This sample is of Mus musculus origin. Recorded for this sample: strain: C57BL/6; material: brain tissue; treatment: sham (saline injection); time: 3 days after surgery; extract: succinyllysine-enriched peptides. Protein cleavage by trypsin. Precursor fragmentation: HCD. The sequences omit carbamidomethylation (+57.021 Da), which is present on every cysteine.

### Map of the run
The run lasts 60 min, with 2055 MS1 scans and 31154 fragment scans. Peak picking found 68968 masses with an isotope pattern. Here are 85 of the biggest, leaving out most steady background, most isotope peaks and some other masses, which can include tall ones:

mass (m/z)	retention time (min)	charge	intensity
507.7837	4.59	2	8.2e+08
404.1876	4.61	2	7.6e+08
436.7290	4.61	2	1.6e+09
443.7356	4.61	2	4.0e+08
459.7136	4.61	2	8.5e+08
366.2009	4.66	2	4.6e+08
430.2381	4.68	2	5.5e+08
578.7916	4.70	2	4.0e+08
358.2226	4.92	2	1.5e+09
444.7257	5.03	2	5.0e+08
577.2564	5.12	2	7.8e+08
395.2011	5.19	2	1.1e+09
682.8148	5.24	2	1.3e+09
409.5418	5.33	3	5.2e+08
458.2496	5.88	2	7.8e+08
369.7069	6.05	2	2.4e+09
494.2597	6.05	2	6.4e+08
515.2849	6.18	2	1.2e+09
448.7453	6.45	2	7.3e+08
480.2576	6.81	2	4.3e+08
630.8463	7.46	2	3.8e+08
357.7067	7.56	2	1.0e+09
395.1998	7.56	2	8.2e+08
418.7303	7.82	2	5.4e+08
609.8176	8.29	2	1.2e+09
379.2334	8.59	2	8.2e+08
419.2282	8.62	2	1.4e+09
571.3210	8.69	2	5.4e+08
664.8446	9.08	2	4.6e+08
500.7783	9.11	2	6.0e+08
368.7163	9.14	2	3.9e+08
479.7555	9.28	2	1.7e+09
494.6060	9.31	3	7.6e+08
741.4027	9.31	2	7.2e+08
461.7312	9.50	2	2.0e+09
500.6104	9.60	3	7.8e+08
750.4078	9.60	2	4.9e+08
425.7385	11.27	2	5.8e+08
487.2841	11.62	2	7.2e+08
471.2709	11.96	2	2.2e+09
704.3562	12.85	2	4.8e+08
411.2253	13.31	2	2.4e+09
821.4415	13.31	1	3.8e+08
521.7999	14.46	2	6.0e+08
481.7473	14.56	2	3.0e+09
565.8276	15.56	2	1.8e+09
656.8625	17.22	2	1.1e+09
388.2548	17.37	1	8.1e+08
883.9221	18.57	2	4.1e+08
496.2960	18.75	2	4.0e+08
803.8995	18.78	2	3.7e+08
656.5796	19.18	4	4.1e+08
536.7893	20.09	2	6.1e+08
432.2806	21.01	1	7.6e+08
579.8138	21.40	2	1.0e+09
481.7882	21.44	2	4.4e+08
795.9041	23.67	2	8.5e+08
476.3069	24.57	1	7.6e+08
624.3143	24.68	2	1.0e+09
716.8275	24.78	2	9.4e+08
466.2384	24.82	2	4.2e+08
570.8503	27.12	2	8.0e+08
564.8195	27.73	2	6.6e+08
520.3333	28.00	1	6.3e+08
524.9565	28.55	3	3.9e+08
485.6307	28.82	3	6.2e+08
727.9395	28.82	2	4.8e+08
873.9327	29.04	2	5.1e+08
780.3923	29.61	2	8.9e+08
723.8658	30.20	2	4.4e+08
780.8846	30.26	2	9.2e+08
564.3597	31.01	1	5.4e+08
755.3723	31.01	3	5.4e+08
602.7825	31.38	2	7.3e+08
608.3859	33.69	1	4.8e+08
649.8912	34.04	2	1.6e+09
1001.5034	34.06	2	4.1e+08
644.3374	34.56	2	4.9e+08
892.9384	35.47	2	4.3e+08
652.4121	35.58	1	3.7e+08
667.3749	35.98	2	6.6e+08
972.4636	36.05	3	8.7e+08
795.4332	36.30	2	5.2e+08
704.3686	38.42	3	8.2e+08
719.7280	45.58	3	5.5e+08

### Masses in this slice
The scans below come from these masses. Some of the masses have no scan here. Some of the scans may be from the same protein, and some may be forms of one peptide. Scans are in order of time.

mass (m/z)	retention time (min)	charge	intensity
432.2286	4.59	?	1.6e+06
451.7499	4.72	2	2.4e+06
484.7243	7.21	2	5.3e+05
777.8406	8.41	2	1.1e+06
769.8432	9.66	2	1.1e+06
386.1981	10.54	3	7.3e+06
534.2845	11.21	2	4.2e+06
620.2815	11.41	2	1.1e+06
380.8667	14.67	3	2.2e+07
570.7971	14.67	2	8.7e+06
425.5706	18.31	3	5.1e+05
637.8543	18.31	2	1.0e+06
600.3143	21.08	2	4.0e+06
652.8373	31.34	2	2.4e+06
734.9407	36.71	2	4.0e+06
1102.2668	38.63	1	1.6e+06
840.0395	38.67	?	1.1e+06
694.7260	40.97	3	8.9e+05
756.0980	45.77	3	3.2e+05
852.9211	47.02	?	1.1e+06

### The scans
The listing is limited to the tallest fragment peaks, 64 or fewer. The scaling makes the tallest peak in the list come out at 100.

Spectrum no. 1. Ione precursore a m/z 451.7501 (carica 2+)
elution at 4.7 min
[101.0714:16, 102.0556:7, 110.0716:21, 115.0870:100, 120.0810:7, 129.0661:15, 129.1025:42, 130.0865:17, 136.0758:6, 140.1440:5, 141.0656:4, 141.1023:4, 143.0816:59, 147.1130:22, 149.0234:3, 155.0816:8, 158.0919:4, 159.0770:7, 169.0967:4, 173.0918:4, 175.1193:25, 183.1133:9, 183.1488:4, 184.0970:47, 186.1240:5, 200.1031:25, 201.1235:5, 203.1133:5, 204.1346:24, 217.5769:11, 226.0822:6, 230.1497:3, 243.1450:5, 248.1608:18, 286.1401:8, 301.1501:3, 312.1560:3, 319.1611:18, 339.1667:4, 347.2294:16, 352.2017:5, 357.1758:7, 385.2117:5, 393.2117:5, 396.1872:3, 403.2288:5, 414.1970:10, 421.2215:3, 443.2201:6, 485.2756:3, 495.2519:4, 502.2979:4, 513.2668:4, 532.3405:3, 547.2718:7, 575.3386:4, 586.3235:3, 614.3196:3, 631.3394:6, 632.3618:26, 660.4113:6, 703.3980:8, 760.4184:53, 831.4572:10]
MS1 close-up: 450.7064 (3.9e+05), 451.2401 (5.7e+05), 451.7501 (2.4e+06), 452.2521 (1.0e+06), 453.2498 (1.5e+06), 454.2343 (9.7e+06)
Matched peaks:
  147.1130 y1
  248.1608 y2
  347.2294 y3
  575.3386 y4
  632.3618 y5
  703.3980 y6
  352.2017 y6(2+)
  760.4184 y7
  831.4572 y8
  143.0816 b2
  200.1031 b3
  129.1025 y1-H2O
  130.0865 y1-NH3
  230.1497 y2-H2O
  115.0870 a2
  101.0714 internal-AG-CO
  129.0661 internal-AG
  183.1133 internal-VT-H2O
  201.1235 internal-VT
  286.1401 internal-GK[Succinyl]
  357.1758 internal-AGK[Succinyl]
  414.1970 internal-GAGK[Succinyl]
Best match: AAGAGK[Succinyl]VTK, probability 99%
Protein: Elongation factor 1-alpha 1 (Eef1a1, P10126)

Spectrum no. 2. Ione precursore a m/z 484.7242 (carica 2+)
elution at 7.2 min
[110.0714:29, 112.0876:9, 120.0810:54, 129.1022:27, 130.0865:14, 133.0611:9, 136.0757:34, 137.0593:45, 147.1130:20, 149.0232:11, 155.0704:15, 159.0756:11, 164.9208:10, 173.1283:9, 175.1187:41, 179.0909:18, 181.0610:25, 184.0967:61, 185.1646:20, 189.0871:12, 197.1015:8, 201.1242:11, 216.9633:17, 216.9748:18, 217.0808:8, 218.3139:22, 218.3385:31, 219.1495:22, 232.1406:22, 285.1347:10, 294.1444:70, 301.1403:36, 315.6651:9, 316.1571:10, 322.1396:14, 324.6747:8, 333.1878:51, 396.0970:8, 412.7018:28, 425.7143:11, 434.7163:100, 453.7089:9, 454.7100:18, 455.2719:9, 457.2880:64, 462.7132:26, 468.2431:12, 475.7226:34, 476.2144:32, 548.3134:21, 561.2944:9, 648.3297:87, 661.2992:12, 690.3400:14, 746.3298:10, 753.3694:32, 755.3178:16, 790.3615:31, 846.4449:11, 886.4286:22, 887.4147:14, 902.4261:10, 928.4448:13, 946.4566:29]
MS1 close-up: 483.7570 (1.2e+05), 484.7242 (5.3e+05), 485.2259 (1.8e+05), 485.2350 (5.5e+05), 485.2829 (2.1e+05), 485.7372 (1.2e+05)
Matched peaks: no ion series assigned
Best match: unknown

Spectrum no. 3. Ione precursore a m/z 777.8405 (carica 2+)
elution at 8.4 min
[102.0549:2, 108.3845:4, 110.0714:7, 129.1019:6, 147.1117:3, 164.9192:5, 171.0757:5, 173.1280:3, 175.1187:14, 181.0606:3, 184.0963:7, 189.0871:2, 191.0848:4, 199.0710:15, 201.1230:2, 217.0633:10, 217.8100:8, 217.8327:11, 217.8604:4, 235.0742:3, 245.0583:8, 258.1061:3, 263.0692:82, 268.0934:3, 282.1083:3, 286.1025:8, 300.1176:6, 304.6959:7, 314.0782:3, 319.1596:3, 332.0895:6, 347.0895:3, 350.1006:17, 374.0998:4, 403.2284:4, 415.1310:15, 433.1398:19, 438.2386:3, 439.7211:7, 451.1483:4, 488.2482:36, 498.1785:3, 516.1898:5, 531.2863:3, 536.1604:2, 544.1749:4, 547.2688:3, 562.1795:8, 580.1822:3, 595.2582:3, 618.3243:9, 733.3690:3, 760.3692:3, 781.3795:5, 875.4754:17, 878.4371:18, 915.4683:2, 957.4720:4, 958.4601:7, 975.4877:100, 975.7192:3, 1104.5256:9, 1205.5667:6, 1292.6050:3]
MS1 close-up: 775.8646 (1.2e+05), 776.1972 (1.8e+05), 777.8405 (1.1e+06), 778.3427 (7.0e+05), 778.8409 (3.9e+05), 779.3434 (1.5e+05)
Matched peaks:
  175.1187 y1
  403.2284 y2
  531.2863 y3
  618.3243 y4
  781.3795 y5
  878.4371 y6
  439.7211 y6(2+)
  975.4877 y7
  488.2482 y7(2+)
  1104.5256 y8
  1205.5667 y9
  1292.6050 y10
  263.0692 b2
  350.1006 b3
  451.1483 b4
  580.1822 b5
  957.4720 y7-H2O
  958.4601 y7-NH3
  199.0710 b2-CH4SO
  245.0583 b2-H2O
  286.1025 b3-CH4SO
  332.0895 b3-H2O
  433.1398 b4-H2O
  516.1898 b5-CH4SO
  562.1795 b5-H2O
  235.0742 a2
  171.0757 internal-ST-H2O
  189.0871 internal-ST
  102.0549 imm E
Best match: M[Oxidation]DSTEPPYSQK[Succinyl]R, probability 99%
Protein: Elongation factor 1-alpha 1 (Eef1a1, P10126)

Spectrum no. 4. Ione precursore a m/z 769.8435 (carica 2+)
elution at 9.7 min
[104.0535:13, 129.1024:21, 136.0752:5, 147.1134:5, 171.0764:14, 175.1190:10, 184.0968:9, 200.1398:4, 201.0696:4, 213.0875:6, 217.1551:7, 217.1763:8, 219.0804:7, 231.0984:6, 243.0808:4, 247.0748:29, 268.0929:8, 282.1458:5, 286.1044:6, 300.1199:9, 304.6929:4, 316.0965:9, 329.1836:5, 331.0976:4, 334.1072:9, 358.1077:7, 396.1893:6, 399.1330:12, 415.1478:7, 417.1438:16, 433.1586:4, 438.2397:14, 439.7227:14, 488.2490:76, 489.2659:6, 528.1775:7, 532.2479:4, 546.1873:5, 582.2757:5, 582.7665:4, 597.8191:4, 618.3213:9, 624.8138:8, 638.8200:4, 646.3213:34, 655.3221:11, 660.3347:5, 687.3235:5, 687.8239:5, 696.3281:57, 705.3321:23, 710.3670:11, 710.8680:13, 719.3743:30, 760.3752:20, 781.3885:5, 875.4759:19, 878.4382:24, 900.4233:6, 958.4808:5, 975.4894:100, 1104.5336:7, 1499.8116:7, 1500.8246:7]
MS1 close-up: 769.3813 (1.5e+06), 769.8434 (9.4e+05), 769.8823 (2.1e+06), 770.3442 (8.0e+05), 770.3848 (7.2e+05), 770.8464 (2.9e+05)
Compared with scan 3, this peptide measures about 15.99 Da lighter. Shared peaks include scan 3's y1, y4, y5, y6, y6(2+), y7, y7(2+) and y8. Moved by the same mass: scan 3's b2 to 247.0748, b3 to 334.1072.
Matched peaks:
  175.1190 y1
  618.3213 y4
  781.3885 y5
  878.4382 y6
  439.7227 y6(2+)
  975.4894 y7
  488.2490 y7(2+)
  1104.5336 y8
  247.0748 b2
  334.1072 b3
  316.0965 b3-H2O
  417.1438 b4-H2O
  546.1873 b5-H2O
  219.0804 a2
  213.0875 internal-TE-H2O
  231.0984 internal-TE
  433.1586 internal-DSTE
  104.0535 imm M
  136.0752 imm Y
Best match: MDSTEPPYSQK[Succinyl]R, probability 99%
Protein: Elongation factor 1-alpha 1 (Eef1a1, P10126)

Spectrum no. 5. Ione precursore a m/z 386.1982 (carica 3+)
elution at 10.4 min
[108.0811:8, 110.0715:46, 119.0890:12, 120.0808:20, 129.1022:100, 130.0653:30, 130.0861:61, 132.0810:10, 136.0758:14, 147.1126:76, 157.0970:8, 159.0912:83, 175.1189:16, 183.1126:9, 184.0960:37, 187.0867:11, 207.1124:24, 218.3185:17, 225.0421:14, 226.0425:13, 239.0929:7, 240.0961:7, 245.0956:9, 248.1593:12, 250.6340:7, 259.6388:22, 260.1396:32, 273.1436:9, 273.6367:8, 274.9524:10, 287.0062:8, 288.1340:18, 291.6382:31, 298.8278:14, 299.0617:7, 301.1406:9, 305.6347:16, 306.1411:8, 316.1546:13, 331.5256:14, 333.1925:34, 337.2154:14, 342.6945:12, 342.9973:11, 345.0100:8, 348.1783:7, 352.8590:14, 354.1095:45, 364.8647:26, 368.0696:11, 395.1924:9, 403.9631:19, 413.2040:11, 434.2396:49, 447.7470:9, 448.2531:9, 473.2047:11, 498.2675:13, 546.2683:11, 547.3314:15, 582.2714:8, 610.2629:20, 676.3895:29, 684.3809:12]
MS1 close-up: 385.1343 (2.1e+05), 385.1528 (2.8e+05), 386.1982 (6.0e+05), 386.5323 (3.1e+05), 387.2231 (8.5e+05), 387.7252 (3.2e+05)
Matched peaks:
  147.1126 y1
  333.1925 y2
  434.2396 y3
  547.3314 y4
  684.3809 y5
  342.6945 y5(2+)
  245.0956 b2
  473.2047 b3
  610.2629 b4
  305.6347 b4(2+)
  129.1022 y1-H2O
  130.0861 y1-NH3
  447.7470 y6-H2O(2+)
  546.2683 b4-CH4SO
  582.2714 a4
  364.8647 prec-CH4SO(3+)
  110.0715 imm H
  159.0912 imm W
  448.2531 y6-H2O(2+) M+1
Best match: PM[Oxidation]K[Succinyl]HITWK, probability 90%
Protein: NIF3-like protein 1 (Nif3l1, Q9EQ80)

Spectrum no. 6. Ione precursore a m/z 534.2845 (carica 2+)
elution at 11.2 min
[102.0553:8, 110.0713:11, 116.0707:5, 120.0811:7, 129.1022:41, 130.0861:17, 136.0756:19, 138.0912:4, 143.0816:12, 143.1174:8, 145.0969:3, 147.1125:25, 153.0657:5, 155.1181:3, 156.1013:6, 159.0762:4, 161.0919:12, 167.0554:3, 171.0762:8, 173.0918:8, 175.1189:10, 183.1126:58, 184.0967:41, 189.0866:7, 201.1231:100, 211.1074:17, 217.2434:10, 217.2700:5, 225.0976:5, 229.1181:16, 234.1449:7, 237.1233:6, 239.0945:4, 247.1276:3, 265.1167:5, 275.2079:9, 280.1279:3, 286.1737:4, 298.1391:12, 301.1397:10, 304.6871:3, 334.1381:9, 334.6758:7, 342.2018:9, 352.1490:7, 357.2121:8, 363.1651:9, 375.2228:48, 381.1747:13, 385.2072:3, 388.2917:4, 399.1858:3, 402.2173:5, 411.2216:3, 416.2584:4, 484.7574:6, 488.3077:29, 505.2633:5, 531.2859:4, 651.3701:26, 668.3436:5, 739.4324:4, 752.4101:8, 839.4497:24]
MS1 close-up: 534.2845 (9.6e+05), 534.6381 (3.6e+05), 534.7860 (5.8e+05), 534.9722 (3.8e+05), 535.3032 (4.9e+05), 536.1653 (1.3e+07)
Matched peaks:
  147.1125 y1
  375.2228 y2
  488.3077 y3
  651.3701 y4
  839.4497 y6
  229.1181 b2
  129.1022 y1-H2O
  130.0861 y1-NH3
  357.2121 y2-H2O
  411.2216 y6-H2O(2+)
  211.1074 b2-H2O
  298.1391 b3-H2O
  399.1858 b4-H2O
  102.0553 a1
  201.1231 a2
  161.0919 internal-ST-CO
  171.0762 internal-ST-H2O
  189.0866 internal-ST
  237.1233 internal-TY-CO
  265.1167 internal-TY
  334.1381 internal-STY-H2O
  342.2018 internal-IK[Succinyl]
  352.1490 internal-STY
  505.2633 internal-YIK[Succinyl]
  136.0756 imm Y
Best match: EVSTYIK[Succinyl]K, probability 99%
Protein: Elongation factor 1-alpha 1 (Eef1a1, P10126)

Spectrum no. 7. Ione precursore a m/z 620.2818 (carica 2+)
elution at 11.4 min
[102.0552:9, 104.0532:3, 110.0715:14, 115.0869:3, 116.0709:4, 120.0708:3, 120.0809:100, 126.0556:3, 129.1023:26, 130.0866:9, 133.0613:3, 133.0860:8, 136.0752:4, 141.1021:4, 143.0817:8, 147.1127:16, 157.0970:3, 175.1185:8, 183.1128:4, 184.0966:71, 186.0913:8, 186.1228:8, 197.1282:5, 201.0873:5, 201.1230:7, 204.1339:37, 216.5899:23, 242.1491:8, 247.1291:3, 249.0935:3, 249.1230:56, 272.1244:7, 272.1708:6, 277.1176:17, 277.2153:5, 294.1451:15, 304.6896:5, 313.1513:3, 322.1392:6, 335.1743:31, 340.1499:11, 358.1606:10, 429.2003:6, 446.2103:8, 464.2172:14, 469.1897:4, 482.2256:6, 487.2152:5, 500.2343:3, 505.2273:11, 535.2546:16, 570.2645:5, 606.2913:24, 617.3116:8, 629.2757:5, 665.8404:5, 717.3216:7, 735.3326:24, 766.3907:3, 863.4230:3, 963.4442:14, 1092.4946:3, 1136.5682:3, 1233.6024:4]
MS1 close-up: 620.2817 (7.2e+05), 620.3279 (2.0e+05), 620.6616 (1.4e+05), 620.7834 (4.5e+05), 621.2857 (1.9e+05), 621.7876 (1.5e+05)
Matched peaks:
  147.1127 y1
  204.1339 y2
  335.1743 y3
  464.2172 y4
  535.2546 y5
  606.2913 y6
  735.3326 y7
  963.4442 y8
  482.2256 y8(2+)
  1092.4946 y9
  277.1176 b2
  505.2273 b3
  129.1023 y1-H2O
  130.0866 y1-NH3
  186.1228 y2-H2O
  446.2103 y4-H2O
  717.3216 y7-H2O
  487.2152 b3-H2O
  249.1230 a2
  115.0869 internal-AA-CO
  143.0817 internal-AA
  201.0873 internal-EA
  272.1244 internal-EAA
  340.1499 internal-EK[Succinyl]-H2O
  358.1606 internal-EK[Succinyl]
  429.2003 internal-K[Succinyl]EA
  500.2343 internal-K[Succinyl]EAA
  102.0552 imm E
  104.0532 imm M
  120.0809 imm F
Best match: FEK[Succinyl]EAAEMGK, probability 99%
Protein: Elongation factor 1-alpha 1 (Eef1a1, P10126) (or a close relative)

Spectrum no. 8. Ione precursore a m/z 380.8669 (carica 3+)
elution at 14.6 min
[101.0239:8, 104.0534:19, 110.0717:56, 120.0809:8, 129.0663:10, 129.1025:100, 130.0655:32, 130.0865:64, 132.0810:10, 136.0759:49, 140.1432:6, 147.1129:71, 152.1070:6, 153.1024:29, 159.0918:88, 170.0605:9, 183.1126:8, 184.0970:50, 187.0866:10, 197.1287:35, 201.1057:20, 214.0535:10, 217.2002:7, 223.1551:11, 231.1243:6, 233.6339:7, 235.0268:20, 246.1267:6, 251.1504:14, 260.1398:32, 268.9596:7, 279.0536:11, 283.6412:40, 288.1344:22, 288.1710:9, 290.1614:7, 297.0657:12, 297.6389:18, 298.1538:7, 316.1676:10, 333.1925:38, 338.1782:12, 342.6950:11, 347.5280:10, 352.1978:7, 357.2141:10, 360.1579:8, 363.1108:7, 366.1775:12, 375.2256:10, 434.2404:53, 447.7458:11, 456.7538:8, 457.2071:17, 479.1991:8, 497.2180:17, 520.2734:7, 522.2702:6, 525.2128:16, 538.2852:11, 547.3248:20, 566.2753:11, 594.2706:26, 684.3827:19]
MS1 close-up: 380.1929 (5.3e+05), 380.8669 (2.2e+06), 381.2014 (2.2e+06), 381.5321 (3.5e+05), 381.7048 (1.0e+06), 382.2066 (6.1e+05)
Relative to scan 5, the neutral mass is about 15.99 Da lighter. The peaks in common include scan 5's y1, y2, y3, y4, y5 and y5(2+). Shifted by that mass, divided by the ion's charge: scan 5's b3 to 457.2071, b4 to 594.2706, b4(2+) to 297.6389.
Matched peaks:
  147.1129 y1
  333.1925 y2
  434.2404 y3
  547.3248 y4
  684.3827 y5
  342.6950 y5(2+)
  456.7538 y6(2+)
  522.2702 y7(2+)
  457.2071 b3
  594.2706 b4
  297.6389 b4(2+)
  129.1025 y1-H2O
  130.0865 y1-NH3
  316.1676 y2-NH3
  447.7458 y6-H2O(2+)
  201.1057 a2
  566.2753 a4
  223.1551 internal-HI-CO
  251.1504 internal-HI
  260.1398 internal-TW-CO
  288.1344 internal-TW
  352.1978 internal-HIT
  360.1579 internal-MK[Succinyl]
  366.1775 internal-K[Succinyl]H
  497.2180 internal-MK[Succinyl]H
  104.0534 imm M
  110.0717 imm H
  159.0918 imm W
Best match: PMK[Succinyl]HITWK, probability 90%
Protein: NIF3-like protein 1 (Nif3l1, Q9EQ80)

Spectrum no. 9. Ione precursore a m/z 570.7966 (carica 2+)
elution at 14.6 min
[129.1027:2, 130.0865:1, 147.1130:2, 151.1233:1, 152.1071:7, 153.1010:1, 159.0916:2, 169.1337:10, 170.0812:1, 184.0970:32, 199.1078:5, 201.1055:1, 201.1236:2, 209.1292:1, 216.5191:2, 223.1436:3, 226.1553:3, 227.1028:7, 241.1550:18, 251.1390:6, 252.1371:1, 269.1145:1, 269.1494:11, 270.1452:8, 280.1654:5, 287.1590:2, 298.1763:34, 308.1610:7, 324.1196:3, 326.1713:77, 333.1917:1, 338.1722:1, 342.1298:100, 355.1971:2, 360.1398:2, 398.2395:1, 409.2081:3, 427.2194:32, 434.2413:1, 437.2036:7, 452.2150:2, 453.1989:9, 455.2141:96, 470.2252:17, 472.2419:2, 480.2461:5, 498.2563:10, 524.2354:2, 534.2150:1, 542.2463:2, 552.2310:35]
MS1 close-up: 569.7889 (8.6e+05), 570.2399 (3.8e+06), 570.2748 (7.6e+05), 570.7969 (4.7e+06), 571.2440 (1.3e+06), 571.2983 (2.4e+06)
Matched peaks: no ion series assigned
Best match: no reliable match

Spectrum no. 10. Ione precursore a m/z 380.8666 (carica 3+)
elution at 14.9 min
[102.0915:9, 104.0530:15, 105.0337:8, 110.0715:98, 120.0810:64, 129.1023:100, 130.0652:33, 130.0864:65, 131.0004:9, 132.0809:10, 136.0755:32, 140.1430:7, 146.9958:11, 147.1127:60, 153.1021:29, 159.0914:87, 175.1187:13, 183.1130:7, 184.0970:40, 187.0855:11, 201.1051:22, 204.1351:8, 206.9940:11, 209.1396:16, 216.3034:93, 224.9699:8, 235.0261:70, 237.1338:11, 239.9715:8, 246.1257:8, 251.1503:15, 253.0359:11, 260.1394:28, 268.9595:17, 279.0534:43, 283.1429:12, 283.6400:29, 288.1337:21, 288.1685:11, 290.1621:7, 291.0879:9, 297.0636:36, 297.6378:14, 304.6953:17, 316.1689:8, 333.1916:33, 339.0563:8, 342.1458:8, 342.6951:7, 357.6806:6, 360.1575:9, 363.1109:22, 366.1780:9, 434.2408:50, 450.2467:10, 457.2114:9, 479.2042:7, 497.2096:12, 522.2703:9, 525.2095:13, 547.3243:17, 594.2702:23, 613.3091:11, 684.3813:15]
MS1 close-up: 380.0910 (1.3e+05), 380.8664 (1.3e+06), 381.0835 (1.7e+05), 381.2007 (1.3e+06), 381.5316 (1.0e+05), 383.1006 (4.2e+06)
Same precursor as scan 8 and at about the same time. The peaks in common include that scan's b4(2+), y1, y2, y3, y4, y5, y5(2+) and y7(2+).
Matched peaks:
  147.1127 y1
  333.1916 y2
  434.2408 y3
  547.3243 y4
  684.3813 y5
  342.6951 y5(2+)
  522.2703 y7(2+)
  457.2114 b3
  594.2702 b4
  297.6378 b4(2+)
  129.1023 y1-H2O
  130.0864 y1-NH3
  316.1689 y2-NH3
  201.1051 a2
  104.0530 imm M
  110.0715 imm H
  159.0914 imm W
Best match: PMK[Succinyl]HITWK, probability 90%
Protein: NIF3-like protein 1 (Nif3l1, Q9EQ80)

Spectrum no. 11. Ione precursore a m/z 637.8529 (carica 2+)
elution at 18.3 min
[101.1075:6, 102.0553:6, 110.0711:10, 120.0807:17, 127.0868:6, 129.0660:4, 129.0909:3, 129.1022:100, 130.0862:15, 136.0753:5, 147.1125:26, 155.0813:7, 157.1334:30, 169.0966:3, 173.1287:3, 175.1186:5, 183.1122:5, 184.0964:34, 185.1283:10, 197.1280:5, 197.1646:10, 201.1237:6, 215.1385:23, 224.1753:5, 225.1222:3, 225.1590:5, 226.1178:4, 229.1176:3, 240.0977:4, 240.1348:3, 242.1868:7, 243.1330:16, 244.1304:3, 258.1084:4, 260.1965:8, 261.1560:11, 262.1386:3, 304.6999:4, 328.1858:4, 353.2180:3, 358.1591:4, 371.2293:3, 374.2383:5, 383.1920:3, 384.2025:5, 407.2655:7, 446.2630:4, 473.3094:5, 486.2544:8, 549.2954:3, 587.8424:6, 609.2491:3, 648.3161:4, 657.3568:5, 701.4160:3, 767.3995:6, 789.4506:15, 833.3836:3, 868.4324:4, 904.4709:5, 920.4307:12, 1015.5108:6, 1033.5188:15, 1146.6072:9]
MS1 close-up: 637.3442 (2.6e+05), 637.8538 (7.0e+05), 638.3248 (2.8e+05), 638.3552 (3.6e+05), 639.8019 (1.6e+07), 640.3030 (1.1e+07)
Matched peaks:
  147.1125 y1
  260.1965 y2
  407.2655 y3
  789.4506 y6
  904.4709 y7
  1033.5188 y8
  1146.6072 y9
  242.1868 b2
  371.2293 b3
  486.2544 b4
  868.4324 b7
  1015.5108 b8
  129.1022 y1-H2O
  130.0862 y1-NH3
  224.1753 b2-H2O
  225.1590 b2-NH3
  353.2180 b3-H2O
  101.1075 a1
  358.1591 internal-LED
  383.1920 internal-GPK[Succinyl]
  102.0553 imm E
  120.0807 imm F
Best match: KLEDGPK[Succinyl]FLK, probability 99%
Protein: Elongation factor 1-alpha 1 (Eef1a1, P10126)

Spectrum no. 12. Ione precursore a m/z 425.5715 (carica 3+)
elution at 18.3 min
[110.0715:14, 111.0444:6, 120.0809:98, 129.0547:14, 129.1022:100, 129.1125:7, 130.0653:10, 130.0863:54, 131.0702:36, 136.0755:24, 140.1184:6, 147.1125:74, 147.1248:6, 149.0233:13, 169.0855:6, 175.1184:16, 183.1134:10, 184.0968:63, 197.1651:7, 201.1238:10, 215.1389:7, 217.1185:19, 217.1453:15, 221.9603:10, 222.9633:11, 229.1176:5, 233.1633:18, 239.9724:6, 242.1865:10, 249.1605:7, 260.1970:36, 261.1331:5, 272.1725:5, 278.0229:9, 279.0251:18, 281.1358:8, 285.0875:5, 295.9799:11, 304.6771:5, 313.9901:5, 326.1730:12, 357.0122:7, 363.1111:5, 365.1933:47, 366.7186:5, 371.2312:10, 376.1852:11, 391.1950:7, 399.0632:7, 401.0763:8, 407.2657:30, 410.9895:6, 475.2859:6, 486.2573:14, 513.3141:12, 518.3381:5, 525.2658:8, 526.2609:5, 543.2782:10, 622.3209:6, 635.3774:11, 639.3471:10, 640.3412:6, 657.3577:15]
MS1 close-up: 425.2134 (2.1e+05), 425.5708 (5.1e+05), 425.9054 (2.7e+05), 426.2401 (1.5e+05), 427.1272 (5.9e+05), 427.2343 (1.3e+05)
The same neutral mass as scan 11, at another charge and at about the same time. Recurring here: that scan's b2, b3, b4, y1, y2 and y3.
Matched peaks:
  147.1125 y1
  260.1970 y2
  407.2657 y3
  635.3774 y4
  366.7186 y5(2+)
  242.1865 b2
  371.2312 b3
  486.2573 b4
  543.2782 b5
  129.1022 y1-H2O
  130.0863 y1-NH3
  525.2658 b5-H2O
  622.3209 b6-H2O
  120.0809 imm F
Best match: KLEDGPK[Succinyl]FLK, probability 99%
Protein: Elongation factor 1-alpha 1 (Eef1a1, P10126)

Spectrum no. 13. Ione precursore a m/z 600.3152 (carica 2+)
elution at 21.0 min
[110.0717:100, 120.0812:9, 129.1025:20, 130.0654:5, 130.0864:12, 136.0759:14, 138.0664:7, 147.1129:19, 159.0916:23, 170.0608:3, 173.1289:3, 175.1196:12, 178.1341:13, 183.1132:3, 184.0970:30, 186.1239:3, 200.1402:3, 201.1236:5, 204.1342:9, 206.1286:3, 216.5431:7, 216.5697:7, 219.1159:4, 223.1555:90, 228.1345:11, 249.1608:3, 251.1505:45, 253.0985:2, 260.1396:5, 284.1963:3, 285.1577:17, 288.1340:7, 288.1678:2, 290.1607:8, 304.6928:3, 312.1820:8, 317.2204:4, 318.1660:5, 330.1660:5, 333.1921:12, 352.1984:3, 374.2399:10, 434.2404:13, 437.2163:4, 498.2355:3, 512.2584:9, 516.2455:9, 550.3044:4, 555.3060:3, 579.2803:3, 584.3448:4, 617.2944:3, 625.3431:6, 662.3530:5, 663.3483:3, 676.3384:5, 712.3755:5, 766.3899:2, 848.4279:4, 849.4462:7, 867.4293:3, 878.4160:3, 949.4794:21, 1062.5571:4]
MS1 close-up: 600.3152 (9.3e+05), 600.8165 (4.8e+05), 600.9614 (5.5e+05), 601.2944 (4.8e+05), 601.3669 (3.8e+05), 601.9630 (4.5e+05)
Matched peaks:
  147.1129 y1
  333.1921 y2
  434.2404 y3
  662.3530 y4
  848.4279 y5
  949.4794 y6
  1062.5571 y7
  251.1505 b2
  352.1984 b3
  766.3899 b5
  867.4293 b6
  129.1025 y1-H2O
  130.0864 y1-NH3
  223.1555 a2
  260.1396 internal-TW-CO
  288.1340 internal-TW
  330.1660 internal-K[Succinyl]T
  498.2355 internal-TWK[Succinyl]-H2O
  516.2455 internal-TWK[Succinyl]
  617.2944 internal-TWK[Succinyl]T
  110.0717 imm H
  159.0916 imm W
Best match: HITWK[Succinyl]TWK, probability 99%
Protein: NIF3-like protein 1 (Nif3l1, Q9EQ80)

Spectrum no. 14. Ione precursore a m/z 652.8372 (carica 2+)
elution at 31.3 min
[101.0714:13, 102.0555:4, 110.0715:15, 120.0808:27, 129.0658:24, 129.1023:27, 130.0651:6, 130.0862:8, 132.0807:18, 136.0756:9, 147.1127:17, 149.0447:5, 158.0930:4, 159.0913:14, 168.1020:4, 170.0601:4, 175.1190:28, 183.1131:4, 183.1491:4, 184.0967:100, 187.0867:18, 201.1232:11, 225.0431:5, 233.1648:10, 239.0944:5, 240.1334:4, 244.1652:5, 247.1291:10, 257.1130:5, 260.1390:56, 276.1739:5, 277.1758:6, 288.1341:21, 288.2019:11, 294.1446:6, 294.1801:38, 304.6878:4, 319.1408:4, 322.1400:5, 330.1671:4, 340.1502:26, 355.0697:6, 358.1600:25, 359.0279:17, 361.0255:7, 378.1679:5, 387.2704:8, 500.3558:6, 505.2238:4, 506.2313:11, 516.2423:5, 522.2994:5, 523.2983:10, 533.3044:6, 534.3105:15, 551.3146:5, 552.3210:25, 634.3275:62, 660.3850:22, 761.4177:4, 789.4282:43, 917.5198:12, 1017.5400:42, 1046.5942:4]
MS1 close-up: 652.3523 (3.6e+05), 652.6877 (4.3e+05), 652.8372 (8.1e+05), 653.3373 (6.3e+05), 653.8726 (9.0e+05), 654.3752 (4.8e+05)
Matched peaks:
  175.1190 y1
  288.2019 y2
  387.2704 y3
  500.3558 y4
  660.3850 y5
  789.4282 y6
  1017.5400 y7
  288.1341 b2
  516.2423 b3
  158.0930 y1-NH3
  260.1390 a2
  102.0555 imm E
  159.0913 imm W
Best match: TWK[Succinyl]ECLVIR, probability 99%
Protein: NIF3-like protein 1 (Nif3l1, Q9EQ80)

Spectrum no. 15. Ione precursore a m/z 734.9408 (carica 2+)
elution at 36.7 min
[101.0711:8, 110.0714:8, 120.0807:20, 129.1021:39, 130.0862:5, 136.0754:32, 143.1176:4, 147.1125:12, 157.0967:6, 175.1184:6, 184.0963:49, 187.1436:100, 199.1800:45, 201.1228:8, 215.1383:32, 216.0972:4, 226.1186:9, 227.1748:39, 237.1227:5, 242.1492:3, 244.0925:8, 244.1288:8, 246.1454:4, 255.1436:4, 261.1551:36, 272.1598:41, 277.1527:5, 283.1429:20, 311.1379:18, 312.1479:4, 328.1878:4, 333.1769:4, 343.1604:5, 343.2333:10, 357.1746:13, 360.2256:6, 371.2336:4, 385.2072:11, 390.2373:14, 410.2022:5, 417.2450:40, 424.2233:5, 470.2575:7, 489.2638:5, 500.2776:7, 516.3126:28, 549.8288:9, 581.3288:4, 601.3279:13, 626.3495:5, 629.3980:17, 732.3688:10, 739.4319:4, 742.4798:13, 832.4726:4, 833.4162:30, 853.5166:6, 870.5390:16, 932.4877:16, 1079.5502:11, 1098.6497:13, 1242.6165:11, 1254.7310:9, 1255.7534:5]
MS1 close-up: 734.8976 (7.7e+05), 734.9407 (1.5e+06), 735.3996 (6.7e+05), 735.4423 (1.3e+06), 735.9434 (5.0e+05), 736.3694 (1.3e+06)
Matched peaks:
  147.1125 y1
  261.1551 y2
  360.2256 y3
  417.2450 y4
  516.3126 y5
  629.3980 y6
  742.4798 y7
  870.5390 y8
  1098.6497 y9
  549.8288 y9(2+)
  1254.7310 y11
  215.1383 b2
  272.1598 b3
  129.1021 y1-H2O
  130.0862 y1-NH3
  244.1288 y2-NH3
  853.5166 y8-NH3
  581.3288 b5-H2O
  187.1436 a2
  157.0967 internal-GV
  199.1800 internal-LI-CO
  227.1748 internal-LI
  242.1492 internal-QL
  328.1878 internal-VK[Succinyl]
  357.1746 internal-K[Succinyl]Q
  385.2072 internal-GVK[Succinyl]
  470.2575 internal-K[Succinyl]QL
  101.0711 imm Q
Best match: TLGVK[Succinyl]QLIVGVNK, probability 90%
Protein: Elongation factor 1-alpha 1 (Eef1a1, P10126) (or a close relative)

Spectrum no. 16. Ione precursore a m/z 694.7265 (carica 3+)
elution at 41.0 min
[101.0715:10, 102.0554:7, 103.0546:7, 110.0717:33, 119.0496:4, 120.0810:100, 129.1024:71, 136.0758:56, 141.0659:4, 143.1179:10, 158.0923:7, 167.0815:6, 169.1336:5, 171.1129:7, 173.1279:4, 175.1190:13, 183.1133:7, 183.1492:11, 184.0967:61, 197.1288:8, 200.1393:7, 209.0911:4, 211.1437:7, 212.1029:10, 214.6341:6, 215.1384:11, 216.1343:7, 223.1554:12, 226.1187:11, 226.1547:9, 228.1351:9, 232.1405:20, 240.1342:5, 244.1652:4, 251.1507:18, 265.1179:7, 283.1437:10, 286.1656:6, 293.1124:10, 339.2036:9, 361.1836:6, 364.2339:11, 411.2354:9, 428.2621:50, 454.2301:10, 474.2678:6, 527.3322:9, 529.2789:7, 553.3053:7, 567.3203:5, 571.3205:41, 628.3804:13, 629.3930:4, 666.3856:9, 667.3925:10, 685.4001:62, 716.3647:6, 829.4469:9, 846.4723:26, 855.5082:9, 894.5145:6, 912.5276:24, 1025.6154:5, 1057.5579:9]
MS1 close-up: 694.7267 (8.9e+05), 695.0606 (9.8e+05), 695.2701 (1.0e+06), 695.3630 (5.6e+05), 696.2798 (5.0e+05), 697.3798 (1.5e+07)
Matched peaks:
  175.1190 y1
  232.1405 y2
  428.2621 y4
  214.6341 y4(2+)
  527.3322 y5
  628.3804 y6
  685.4001 y7
  855.5082 y9
  912.5276 y10
  1025.6154 y11
  211.1437 b2
  567.3203 b5
  666.3856 b6
  829.4469 b7
  1057.5579 b8
  529.2789 b8(2+)
  158.0923 y1-NH3
  411.2354 y4-NH3
  667.3925 y7-H2O
  894.5145 y10-H2O
  183.1492 a2
  228.1351 internal-IGG
  339.2036 internal-PLQ
  454.2301 internal-PLQD
  716.3647 internal-PLQDVY
  101.0715 imm Q
  136.0758 imm Y
Best match: LPLQDVYK[Succinyl]IGGIGTVPVGR, probability 99%
Protein: Elongation factor 1-alpha 1 (Eef1a1, P10126) (or a close relative)

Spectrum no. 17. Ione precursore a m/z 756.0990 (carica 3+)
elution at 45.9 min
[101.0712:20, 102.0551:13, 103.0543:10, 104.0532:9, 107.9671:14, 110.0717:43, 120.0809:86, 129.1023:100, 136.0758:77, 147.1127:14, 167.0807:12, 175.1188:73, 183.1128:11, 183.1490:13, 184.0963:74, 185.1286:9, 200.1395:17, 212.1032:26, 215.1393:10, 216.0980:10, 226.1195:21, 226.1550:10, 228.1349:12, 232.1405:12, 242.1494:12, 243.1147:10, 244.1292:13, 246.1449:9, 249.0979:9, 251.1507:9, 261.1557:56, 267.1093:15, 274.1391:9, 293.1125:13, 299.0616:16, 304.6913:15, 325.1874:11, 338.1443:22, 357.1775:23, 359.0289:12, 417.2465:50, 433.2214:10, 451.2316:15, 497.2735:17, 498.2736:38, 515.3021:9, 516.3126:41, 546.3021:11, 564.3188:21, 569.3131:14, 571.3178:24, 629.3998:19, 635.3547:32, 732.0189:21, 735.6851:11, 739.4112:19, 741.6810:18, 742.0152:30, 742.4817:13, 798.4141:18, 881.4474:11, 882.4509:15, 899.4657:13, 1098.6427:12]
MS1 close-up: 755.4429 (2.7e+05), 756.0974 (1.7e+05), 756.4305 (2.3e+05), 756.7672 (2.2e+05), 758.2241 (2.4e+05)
Against scan 15, the neutral mass is about 797.41 Da heavier. Recurring here: that scan's y1, y2, y4, y5, y6, y7 and y9.
Matched peaks:
  147.1127 y1
  261.1557 y2
  417.2465 y4
  516.3126 y5
  629.3998 y6
  742.4817 y7
  1098.6427 y9
  267.1093 b2
  338.1443 b3
  451.2316 b4
  226.1195 b4(2+)
  564.3188 b5
  635.3547 b6
  798.4141 b7
  899.4657 b8
  129.1023 y1-H2O
  244.1292 y2-NH3
  249.0979 b2-H2O
  433.2214 b4-H2O
  546.3021 b5-H2O
  881.4474 b8-H2O
  102.0551 a1
  101.0712 imm Q
  110.0717 imm H
  136.0758 imm Y
Best match: EHALLAYTLGVK[Succinyl]QLIVGVNK, probability 99%
Protein: Elongation factor 1-alpha 1 (Eef1a1, P10126) (or a close relative)

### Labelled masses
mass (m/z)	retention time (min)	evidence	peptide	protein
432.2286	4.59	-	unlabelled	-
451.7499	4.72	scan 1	AAGAGK[Succinyl]VTK	Eef1a1
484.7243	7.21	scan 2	unlabelled	-
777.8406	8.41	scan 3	M[Oxidation]DSTEPPYSQK[Succinyl]R	Eef1a1
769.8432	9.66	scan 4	MDSTEPPYSQK[Succinyl]R	Eef1a1
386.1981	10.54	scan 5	PM[Oxidation]K[Succinyl]HITWK	Nif3l1
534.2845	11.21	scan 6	EVSTYIK[Succinyl]K	Eef1a1
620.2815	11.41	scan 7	FEK[Succinyl]EAAEMGK	Eef1a1 (or a close relative)
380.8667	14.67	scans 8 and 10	PMK[Succinyl]HITWK	Nif3l1
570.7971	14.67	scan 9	unlabelled	-
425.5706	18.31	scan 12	KLEDGPK[Succinyl]FLK	Eef1a1
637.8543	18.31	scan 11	KLEDGPK[Succinyl]FLK	Eef1a1
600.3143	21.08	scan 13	HITWK[Succinyl]TWK	Nif3l1
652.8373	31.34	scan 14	TWK[Succinyl]ECLVIR	Nif3l1
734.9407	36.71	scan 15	TLGVK[Succinyl]QLIVGVNK	Eef1a1 (or a close relative)
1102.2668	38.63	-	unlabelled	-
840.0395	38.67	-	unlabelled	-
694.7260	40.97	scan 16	LPLQDVYK[Succinyl]IGGIGTVPVGR	Eef1a1 (or a close relative)
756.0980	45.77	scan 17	EHALLAYTLGVK[Succinyl]QLIVGVNK	Eef1a1 (or a close relative)
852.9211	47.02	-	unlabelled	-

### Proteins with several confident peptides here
- Scans 1, 3, 4, 6, 7, 11, 12, 15, 16 and 17: 8 peptides of Elongation factor 1-alpha 1 (Eef1a1, P10126). These scans cover residues 42-51, 135-166, 173-180, 248-266, 386-395 and 445-453 of its 462 residues. 4 of the peptides could also come from a close relative.
- Scans 5, 8, 10, 13 and 14: 3 peptides of NIF3-like protein 1 (Nif3l1, Q9EQ80). These scans cover residues 98-114 of its 376 residues.